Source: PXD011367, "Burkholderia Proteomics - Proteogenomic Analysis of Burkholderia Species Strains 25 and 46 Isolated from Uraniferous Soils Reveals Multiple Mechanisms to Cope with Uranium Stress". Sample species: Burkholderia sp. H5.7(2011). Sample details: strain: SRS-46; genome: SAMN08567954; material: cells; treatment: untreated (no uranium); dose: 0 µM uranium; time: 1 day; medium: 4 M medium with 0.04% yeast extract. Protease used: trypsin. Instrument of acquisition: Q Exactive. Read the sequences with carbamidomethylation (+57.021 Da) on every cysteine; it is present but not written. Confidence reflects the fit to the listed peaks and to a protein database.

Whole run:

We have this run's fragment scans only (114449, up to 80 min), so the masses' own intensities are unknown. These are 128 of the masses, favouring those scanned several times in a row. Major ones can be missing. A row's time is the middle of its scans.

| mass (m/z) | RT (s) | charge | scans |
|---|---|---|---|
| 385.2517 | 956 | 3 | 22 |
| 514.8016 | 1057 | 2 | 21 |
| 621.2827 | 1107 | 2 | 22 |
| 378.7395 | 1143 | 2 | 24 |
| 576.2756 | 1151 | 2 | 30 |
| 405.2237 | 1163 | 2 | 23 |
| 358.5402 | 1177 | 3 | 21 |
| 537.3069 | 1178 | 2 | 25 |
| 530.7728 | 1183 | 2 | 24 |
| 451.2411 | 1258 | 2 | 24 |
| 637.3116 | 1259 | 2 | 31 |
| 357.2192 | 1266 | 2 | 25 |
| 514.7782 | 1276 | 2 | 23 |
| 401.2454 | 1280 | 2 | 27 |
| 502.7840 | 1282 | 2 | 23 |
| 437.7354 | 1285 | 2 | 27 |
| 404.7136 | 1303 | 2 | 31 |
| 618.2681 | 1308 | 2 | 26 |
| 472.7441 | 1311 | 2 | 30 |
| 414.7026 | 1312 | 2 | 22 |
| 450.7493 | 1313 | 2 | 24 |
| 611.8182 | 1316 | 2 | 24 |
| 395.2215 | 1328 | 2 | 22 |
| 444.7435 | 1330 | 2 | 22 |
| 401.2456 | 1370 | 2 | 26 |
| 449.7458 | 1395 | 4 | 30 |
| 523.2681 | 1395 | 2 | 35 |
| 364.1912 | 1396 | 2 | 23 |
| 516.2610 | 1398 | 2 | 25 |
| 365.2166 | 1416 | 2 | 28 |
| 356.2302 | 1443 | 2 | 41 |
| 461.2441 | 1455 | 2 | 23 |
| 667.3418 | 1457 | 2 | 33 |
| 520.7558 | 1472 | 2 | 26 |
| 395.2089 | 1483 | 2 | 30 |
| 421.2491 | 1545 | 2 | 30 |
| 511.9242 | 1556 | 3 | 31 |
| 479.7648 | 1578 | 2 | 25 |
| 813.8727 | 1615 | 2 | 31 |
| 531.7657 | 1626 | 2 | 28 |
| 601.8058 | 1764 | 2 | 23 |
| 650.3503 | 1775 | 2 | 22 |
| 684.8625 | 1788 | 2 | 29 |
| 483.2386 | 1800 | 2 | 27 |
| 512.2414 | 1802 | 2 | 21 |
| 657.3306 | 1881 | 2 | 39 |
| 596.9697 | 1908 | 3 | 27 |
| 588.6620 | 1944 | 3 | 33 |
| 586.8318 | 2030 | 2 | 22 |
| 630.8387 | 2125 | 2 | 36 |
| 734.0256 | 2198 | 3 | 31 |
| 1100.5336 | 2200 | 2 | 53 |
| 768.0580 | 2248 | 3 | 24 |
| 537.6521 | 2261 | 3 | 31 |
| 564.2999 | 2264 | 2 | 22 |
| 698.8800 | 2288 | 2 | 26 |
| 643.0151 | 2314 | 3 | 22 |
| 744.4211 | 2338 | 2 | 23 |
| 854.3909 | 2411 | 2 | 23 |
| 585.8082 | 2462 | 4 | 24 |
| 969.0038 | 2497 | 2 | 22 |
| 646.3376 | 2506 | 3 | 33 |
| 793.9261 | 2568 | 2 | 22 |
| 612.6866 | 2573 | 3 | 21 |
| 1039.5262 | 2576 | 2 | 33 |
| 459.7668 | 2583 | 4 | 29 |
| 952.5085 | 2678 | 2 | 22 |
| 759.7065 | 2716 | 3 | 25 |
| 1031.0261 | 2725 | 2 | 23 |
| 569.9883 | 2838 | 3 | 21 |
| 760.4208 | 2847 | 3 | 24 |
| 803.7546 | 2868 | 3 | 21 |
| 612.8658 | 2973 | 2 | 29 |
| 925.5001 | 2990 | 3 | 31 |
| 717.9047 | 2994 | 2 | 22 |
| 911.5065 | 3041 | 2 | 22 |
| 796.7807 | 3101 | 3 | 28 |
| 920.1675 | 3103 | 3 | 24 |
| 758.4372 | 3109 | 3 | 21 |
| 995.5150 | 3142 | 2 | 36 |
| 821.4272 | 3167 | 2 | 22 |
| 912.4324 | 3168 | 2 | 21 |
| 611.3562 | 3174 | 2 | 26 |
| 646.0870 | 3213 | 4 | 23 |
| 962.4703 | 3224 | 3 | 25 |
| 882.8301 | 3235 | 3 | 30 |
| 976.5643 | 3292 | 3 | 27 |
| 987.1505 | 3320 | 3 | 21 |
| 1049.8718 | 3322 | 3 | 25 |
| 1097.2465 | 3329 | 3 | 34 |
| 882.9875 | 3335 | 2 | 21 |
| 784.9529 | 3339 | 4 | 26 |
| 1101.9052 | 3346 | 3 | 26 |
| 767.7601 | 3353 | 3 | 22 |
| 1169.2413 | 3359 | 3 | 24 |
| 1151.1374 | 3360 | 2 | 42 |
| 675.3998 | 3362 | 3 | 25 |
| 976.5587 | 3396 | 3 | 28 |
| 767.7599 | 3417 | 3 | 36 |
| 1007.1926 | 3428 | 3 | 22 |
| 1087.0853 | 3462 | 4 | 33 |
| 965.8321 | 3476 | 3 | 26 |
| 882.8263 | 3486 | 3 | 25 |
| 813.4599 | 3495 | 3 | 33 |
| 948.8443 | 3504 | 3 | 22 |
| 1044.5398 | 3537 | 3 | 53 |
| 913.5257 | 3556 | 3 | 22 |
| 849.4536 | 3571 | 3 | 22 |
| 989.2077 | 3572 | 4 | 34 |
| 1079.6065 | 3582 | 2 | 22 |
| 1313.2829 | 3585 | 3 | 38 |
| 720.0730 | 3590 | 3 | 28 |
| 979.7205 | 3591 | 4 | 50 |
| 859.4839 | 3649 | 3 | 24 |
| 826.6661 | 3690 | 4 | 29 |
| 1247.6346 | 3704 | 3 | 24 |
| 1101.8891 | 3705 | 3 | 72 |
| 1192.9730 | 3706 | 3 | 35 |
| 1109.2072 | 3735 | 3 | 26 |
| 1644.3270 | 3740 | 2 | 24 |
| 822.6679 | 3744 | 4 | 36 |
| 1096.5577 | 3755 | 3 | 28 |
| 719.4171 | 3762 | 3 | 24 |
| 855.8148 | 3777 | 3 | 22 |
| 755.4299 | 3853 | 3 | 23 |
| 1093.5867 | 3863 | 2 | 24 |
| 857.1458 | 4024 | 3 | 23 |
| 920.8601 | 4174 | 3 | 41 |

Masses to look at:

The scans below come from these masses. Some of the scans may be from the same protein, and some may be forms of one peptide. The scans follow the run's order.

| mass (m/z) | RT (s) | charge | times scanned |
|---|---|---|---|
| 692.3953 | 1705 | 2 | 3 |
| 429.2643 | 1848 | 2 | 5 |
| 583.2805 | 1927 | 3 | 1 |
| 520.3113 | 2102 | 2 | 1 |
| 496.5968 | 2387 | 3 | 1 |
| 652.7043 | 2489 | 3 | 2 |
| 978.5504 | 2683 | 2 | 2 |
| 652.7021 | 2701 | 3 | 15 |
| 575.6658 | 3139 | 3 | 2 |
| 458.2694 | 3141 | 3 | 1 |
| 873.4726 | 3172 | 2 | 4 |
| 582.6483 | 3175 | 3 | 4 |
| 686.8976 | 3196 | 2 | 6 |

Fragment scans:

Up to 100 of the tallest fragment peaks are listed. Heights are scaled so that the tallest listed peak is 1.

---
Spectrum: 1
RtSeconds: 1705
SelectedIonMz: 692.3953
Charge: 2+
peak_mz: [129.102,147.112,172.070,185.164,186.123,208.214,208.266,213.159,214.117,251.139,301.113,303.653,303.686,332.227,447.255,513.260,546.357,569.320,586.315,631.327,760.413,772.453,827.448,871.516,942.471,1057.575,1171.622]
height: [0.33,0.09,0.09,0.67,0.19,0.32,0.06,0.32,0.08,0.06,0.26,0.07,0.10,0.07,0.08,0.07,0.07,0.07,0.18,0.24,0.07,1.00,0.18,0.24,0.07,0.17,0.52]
What each peak is:
y7+: 772.453
a2+: 185.164
y11+: 1171.622
y1-H2O+: 129.102
b2+: 213.159
internal NGE: 301.113
y8+: 871.516
y2-H2O+: 186.123
y11++: 586.315
y10+: 1057.575
y1+: 147.112
internal NG: 172.070
internal VN: 214.117
y3+: 332.227
b5+: 513.260
y5+: 546.357
Candidates:
* IVNGEVPETLKGK (prob. 99%)

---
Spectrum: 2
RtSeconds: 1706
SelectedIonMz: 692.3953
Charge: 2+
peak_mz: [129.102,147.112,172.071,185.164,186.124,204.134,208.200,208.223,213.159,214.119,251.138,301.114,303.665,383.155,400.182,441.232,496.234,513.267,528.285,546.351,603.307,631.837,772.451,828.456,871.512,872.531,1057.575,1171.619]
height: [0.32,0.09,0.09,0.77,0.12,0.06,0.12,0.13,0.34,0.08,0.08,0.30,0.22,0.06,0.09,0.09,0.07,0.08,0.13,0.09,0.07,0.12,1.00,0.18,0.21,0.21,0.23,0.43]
The same precursor as scan 1 and at about the same time. Recurring here: scan 1's b2+, b5+, y1+, y5+, y7+, y8+, y10+ and y11+.
What each peak is:
y7+: 772.451
a2+: 185.164
y11+: 1171.619
b2+: 213.159
y1-H2O+: 129.102
internal NGE: 301.114
y10+: 1057.575
y8+: 871.512
y2-H2O+: 186.124
y1+: 147.112
internal VNGE: 400.182
internal NG: 172.071
internal PETL: 441.232
y5+: 546.351
b5+: 513.267
internal VN: 214.119
b5-NH3+: 496.234
y2+: 204.134
Candidates:
* IVNGEVPETLKGK (prob. 99%)

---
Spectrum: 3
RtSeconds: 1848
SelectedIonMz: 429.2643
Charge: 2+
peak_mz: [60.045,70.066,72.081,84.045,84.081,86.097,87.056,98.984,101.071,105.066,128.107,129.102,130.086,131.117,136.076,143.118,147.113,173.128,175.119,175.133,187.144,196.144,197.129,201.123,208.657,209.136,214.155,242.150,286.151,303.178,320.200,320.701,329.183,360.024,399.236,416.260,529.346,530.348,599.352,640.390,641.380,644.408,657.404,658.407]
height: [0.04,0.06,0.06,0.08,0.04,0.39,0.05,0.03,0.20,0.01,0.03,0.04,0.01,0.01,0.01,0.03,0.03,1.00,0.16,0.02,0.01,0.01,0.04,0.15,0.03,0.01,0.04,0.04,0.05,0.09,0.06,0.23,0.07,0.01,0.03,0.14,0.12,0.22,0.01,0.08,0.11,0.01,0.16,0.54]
What each peak is:
a2+: 173.128
immonium L/I: 86.097
immonium Q: 101.071
y5+: 657.404
y1+: 175.119
b2+: 201.123
y3+: 416.260
y4+: 529.346
y2+: 303.178
immonium Q-NH3: 84.045
b3+: 329.183
y2-NH3+: 286.151
internal IQ-CO: 214.155
internal IQ: 242.150
a1+: 60.045
y3-NH3+: 399.236
Candidates:
* SIQILQR (prob. 98%)

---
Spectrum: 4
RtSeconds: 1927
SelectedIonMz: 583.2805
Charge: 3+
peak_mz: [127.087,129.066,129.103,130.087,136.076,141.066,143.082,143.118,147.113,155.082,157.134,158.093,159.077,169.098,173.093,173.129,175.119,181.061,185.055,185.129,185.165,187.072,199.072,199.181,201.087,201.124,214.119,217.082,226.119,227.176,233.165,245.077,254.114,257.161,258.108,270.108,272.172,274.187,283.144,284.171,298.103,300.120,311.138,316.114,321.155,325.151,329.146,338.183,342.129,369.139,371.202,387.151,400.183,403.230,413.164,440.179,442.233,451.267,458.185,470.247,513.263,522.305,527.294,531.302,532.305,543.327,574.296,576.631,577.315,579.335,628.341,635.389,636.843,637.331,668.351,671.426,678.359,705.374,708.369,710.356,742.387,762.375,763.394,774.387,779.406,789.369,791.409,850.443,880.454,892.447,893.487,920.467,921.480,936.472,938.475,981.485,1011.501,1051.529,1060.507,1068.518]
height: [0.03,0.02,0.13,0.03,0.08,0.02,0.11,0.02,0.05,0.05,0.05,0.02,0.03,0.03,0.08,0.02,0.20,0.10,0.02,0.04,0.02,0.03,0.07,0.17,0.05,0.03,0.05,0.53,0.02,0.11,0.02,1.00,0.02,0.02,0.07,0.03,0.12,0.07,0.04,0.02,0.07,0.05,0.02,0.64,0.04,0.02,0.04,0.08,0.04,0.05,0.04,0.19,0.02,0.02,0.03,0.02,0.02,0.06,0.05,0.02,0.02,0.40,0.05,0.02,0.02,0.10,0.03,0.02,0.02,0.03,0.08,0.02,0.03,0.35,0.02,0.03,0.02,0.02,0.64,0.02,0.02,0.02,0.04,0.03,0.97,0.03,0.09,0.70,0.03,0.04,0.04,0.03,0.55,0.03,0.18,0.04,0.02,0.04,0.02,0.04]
What each peak is:
y1+: 175.119
y5+: 543.327
a2+: 173.093
b3+: 258.108
b2+: 201.087
b4+: 329.146
y6+: 671.426
y12++: 636.843
y11++: 579.335
y15++: 774.387
y15-CH4SO++: 742.387
y1-NH3+: 158.093
b4-H2O+: 311.138
y13-CH4SO++: 678.359
y13++: 710.356
Candidates:
* AEGAM[Oxidation]DAGNMLKPALSR (prob. 80%)
* AEGAMDAGNM[Oxidation]LKPALSR (prob. 10%)
The fragments leave the site open.
Likely interfering peptide: ILFYTGVSHK, 2+, precursor 582.83. Ions: y1+ 147.113, b2+ 227.176, y2+ 284.171, y3+ 371.202, y5+ 527.294, y6+ 628.341, y7+ 791.409, y8+ 938.475

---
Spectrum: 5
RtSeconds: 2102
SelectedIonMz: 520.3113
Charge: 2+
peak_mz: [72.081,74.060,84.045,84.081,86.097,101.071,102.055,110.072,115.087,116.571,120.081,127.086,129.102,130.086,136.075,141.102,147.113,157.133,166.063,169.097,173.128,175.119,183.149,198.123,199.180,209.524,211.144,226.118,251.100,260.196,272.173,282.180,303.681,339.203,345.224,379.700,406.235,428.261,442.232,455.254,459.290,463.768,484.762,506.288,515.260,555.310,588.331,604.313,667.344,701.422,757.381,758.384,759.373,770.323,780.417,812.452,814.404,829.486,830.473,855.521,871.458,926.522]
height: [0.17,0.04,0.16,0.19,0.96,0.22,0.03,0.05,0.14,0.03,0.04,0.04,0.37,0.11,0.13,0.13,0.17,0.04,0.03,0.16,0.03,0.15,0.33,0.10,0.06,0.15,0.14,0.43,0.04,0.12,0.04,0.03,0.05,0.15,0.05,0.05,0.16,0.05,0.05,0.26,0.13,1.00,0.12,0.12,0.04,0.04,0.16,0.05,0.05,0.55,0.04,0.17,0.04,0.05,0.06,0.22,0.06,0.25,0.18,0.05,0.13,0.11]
What each peak is:
y8++: 463.768
immonium L/I: 86.097
y6+: 701.422
internal PQ: 226.118
y1-H2O+: 129.102
a2+: 183.149
y8-NH3++: 455.254
y7+: 829.486
y7-NH3+: 812.452
immonium Q: 101.071
immonium K-NH3: 84.081
y1+: 147.113
y5+: 588.331
immonium E-H2O: 84.045
y7-H2O++: 406.235
b3+: 339.203
b2+: 211.144
y4+: 459.290
y2+: 260.196
y8+: 926.522
y1-NH3+: 130.086
internal PQ-CO: 198.123
b7+: 780.417
internal PQLEAQ: 667.344
internal QLEA: 442.232
immonium E: 102.055
Candidates:
* LPQLEAQLK (prob. 99%)

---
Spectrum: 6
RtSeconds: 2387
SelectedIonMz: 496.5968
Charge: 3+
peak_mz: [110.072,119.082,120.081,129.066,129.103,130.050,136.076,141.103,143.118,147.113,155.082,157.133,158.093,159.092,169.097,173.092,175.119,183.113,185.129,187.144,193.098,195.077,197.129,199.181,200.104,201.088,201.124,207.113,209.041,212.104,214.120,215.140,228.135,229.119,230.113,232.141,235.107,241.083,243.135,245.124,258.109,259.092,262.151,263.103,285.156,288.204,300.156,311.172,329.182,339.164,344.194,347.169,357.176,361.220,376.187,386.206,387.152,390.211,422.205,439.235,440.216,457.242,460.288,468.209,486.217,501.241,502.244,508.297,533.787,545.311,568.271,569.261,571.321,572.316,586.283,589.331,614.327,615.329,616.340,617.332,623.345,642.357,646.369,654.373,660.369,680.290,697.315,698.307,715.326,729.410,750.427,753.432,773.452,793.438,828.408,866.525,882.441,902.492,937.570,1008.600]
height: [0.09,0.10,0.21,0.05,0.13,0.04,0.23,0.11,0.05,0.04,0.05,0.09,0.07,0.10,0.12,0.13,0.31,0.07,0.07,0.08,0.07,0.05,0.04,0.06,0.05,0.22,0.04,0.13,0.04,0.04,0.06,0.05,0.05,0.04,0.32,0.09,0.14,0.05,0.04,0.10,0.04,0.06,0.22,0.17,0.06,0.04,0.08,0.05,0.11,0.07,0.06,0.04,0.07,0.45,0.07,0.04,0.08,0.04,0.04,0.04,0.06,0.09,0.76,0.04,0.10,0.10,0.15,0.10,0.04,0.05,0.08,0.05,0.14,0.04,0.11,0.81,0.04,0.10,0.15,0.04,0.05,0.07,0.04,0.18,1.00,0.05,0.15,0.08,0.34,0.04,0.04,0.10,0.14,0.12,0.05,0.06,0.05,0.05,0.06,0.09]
What each peak is:
y6+: 660.369
y5+: 589.331
y4+: 460.288
y3+: 361.220
b7+: 715.326
b2+: 230.113
y1+: 175.119
internal AE: 201.088
y2+: 262.151
b7-H2O+: 697.315
y5-H2O+: 571.321
y7+: 773.452
internal AE-CO: 173.092
b6+: 586.283
b3+: 329.182
y2-NH3+: 245.124
internal IA-CO: 157.133
b5+: 457.242
internal GAEE: 387.152
internal AEV: 300.156
b6-H2O+: 568.271
y1-NH3+: 158.093
y6-H2O+: 642.357
internal IA: 185.129
internal VGAE: 357.176
internal EE: 259.092
internal QVG: 285.156
y3-NH3+: 344.194
b5-NH3+: 440.216
internal EI-CO: 215.140
b8+: 828.408
b6-NH3+: 569.261
b3-H2O+: 311.172
internal QV: 228.135
internal EE-H2O: 241.083
y8+: 902.492
internal GA: 129.066
internal EI: 243.135
internal EV: 229.119
internal GAE: 258.109
b2-H2O+: 212.104
b4+: 386.206
internal EV-CO: 201.124
b5-H2O+: 439.235
Candidates:
* TQVGAEEIAEVVSR (prob. 98%)

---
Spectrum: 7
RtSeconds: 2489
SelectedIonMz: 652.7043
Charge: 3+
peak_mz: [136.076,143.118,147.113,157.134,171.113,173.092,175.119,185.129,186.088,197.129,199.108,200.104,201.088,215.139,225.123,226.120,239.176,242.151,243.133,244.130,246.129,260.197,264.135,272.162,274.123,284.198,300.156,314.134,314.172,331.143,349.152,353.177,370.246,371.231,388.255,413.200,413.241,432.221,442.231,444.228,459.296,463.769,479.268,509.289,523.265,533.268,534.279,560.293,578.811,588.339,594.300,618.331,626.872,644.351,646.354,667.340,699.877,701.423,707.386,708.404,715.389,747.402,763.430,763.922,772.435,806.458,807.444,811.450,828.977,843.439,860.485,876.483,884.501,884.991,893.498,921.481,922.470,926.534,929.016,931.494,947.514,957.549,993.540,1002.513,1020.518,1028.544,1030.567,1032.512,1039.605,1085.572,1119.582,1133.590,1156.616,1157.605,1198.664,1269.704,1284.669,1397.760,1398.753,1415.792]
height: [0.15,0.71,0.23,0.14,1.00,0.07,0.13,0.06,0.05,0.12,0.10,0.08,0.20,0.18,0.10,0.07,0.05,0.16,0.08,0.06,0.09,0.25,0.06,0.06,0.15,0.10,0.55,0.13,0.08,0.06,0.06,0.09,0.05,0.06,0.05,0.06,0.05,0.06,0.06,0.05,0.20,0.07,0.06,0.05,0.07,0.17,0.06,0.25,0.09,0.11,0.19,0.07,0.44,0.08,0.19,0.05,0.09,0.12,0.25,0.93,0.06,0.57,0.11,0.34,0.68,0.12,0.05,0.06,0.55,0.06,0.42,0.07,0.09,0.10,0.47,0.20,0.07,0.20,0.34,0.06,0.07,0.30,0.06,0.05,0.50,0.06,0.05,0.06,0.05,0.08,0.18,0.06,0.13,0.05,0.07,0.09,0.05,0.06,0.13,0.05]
What each peak is: -
Candidates: not identified

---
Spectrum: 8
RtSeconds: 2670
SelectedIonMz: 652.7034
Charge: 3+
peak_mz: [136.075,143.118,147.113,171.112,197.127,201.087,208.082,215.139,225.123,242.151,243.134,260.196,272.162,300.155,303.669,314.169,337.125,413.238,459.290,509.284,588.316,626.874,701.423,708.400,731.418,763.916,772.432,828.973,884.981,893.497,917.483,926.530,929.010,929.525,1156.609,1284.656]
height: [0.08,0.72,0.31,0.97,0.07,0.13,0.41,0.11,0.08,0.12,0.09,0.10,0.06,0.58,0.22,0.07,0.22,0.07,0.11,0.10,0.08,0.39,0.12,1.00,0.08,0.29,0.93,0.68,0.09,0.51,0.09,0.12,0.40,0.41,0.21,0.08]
What each peak is: -
Candidates: unassigned

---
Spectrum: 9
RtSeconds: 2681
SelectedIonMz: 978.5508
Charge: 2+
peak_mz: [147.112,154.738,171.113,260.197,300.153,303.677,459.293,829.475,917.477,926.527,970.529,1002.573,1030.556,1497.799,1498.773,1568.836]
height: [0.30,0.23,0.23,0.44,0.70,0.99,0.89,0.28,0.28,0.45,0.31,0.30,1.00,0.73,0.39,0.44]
What each peak is: -
Candidates: none found

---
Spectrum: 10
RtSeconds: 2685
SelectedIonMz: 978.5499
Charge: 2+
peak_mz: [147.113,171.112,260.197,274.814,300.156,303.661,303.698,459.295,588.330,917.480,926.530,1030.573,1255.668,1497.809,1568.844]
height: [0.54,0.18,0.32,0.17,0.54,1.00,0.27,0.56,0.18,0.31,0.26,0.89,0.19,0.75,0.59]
What each peak is: -
Candidates: not identified

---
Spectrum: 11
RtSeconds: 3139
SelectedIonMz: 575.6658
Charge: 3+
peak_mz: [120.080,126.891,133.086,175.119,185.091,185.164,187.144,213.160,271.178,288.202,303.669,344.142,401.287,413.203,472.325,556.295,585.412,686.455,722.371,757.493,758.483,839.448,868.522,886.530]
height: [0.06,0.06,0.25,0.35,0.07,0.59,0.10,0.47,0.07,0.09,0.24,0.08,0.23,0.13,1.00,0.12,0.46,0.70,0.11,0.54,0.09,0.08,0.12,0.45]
What each peak is:
y4+: 472.325
y6+: 686.455
a2+: 185.164
y7+: 757.493
b2+: 213.160
y5+: 585.412
y8+: 886.530
y1+: 175.119
y3+: 401.287
internal EPSV: 413.203
y8-H2O+: 868.522
b5+: 556.295
b7-H2O+: 722.371
y2+: 288.202
b8+: 839.448
internal PS: 185.091
y2-NH3+: 271.178
Candidates:
* VLVDEPSVEATIAILR (prob. 99%)

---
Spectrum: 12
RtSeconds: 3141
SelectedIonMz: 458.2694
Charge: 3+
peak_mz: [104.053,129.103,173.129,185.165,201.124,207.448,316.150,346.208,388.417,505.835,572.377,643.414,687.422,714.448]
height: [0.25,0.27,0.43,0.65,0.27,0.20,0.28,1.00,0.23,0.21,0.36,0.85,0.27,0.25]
What each peak is:
y4+: 346.208
y7+: 643.414
a2+: 185.165
y6+: 572.377
internal SLD: 316.150
y1-H2O+: 129.103
y2-NH3+: 201.124
immonium M: 104.053
y8+: 714.448
Candidates:
* VLSLDMAALLAGAK (prob. 90%)

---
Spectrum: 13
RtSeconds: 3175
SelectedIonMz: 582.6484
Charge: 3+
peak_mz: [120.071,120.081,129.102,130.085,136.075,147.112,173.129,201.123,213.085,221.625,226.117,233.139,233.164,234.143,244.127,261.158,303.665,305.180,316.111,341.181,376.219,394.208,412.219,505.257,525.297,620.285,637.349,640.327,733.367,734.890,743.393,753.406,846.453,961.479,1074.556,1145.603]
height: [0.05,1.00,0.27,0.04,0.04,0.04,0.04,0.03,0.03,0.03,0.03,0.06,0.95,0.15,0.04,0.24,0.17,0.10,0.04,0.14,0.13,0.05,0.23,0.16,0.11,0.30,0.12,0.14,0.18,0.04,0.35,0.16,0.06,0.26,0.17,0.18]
What each peak is:
immonium F: 120.081
a2+: 233.164
y14++: 743.393
y6+: 620.285
y1-H2O+: 129.102
y9+: 961.479
b2+: 261.158
internal PDKA: 412.219
y7+: 733.367
y11+: 1145.603
y10+: 1074.556
y5+: 505.257
y2+: 234.143
internal PDK: 341.181
internal PDKAID: 640.327
y4+: 376.219
y12++: 637.349
internal PDKAI: 525.297
y3+: 305.180
y8+: 846.453
y1+: 147.112
y1-NH3+: 130.085
internal DEA: 316.111
y5-H2O++: 244.127
internal PD: 213.085
Candidates:
* FLPDKAIDLIDEAASK (prob. 99%)

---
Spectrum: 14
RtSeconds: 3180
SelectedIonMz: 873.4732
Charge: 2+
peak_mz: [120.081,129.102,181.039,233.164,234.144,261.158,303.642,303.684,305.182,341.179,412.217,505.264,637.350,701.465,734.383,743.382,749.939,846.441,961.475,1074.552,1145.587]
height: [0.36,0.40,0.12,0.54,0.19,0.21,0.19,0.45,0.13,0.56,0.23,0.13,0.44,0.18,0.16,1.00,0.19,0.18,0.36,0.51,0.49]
The same neutral mass as scan 13, at another charge and at about the same time. The peaks in common include scan 13's y3+, y5+, y8+, y9+, y10+, y11+, y12++ and y14++.
What each peak is:
y14++: 743.382
internal PDK: 341.179
a2+: 233.164
y10+: 1074.552
y11+: 1145.587
y12++: 637.350
y1-H2O+: 129.102
y9+: 961.475
immonium F: 120.081
internal PDKA: 412.217
b2+: 261.158
y2+: 234.144
y8+: 846.441
y14-H2O++: 734.383
y3+: 305.182
y5+: 505.264
Candidates:
* FLPDKAIDLIDEAASK (prob. 99%)

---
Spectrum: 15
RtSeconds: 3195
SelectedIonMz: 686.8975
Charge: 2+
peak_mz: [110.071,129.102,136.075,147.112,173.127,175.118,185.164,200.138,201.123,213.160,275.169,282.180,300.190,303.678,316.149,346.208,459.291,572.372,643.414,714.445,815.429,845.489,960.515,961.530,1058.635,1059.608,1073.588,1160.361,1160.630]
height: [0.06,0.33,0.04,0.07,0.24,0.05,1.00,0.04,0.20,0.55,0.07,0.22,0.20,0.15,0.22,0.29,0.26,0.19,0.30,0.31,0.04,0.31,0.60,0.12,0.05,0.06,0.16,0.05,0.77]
The same neutral mass as scan 12, in a different charge state. Recurring here: that scan's y4+, y6+, y7+ and y8+.
What each peak is:
a2+: 185.164
y12+: 1160.630
y10+: 960.515
b2+: 213.160
y1-H2O+: 129.102
y9+: 845.489
y8+: 714.445
y7+: 643.414
y4+: 346.208
y5+: 459.291
internal SLD: 316.149
b3-H2O+: 282.180
b3+: 300.190
y2-NH3+: 201.123
y6+: 572.372
y11+: 1073.588
y1+: 147.112
y3+: 275.169
y2-H2O+: 200.138
Candidates:
* VLSLDMAALLAGAK (prob. 99%)

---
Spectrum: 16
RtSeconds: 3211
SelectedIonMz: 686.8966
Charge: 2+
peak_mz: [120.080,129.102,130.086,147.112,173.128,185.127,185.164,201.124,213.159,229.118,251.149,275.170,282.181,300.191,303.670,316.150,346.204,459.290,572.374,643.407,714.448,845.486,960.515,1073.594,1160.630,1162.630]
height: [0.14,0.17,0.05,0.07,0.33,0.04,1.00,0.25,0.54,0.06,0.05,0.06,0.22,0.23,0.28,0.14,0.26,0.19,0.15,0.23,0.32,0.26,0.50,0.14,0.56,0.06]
Same precursor as scan 15 and at about the same time. Recurring here: that scan's y5+, y6+, y7+, y8+, y9+, y10+, y11+ and y12+.
What each peak is:
a2+: 185.164
y12+: 1160.630
b2+: 213.159
y10+: 960.515
y8+: 714.448
y9+: 845.486
y4+: 346.204
y2-NH3+: 201.124
y7+: 643.407
b3+: 300.191
b3-H2O+: 282.181
y5+: 459.290
y1-H2O+: 129.102
y6+: 572.374
internal SLD: 316.150
y11+: 1073.594
y1+: 147.112
y3+: 275.170
internal LD: 229.118
y1-NH3+: 130.086
internal AL: 185.127
Candidates:
* VLSLDMAALLAGAK (prob. 99%)

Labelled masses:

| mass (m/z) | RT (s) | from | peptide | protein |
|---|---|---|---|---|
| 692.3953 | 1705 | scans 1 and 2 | IVNGEVPETLKGK | clpB |
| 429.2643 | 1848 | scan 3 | SIQILQR | clpB |
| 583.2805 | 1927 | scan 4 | AEGAM[Oxidation]DAGNMLKPALSR (site uncertain) | clpB |
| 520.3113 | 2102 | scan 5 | LPQLEAQLK | clpB |
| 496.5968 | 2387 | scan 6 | TQVGAEEIAEVVSR | clpB |
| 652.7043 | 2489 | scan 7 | no label | - |
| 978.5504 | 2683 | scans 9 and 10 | no label | - |
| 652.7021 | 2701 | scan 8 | no label | - |
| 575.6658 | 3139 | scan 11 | VLVDEPSVEATIAILR | clpB |
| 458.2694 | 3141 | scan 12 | VLSLDMAALLAGAK | clpB |
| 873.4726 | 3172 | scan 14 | FLPDKAIDLIDEAASK | clpB |
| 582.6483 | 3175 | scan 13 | FLPDKAIDLIDEAASK | clpB |
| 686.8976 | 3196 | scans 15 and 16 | VLSLDMAALLAGAK | clpB |

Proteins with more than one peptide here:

- Scans 1, 2, 3, 4, 5, 6, 11, 12, 13, 14, 15 and 16: 8 peptides of Chaperone protein ClpB (clpB, A0A102LMR3, Burkholderia ubonensis). These scans cover residues 190-196, 223-235, 237-250, 289-305, 336-351, 385-400, 506-514 and 535-548 of its 865 residues.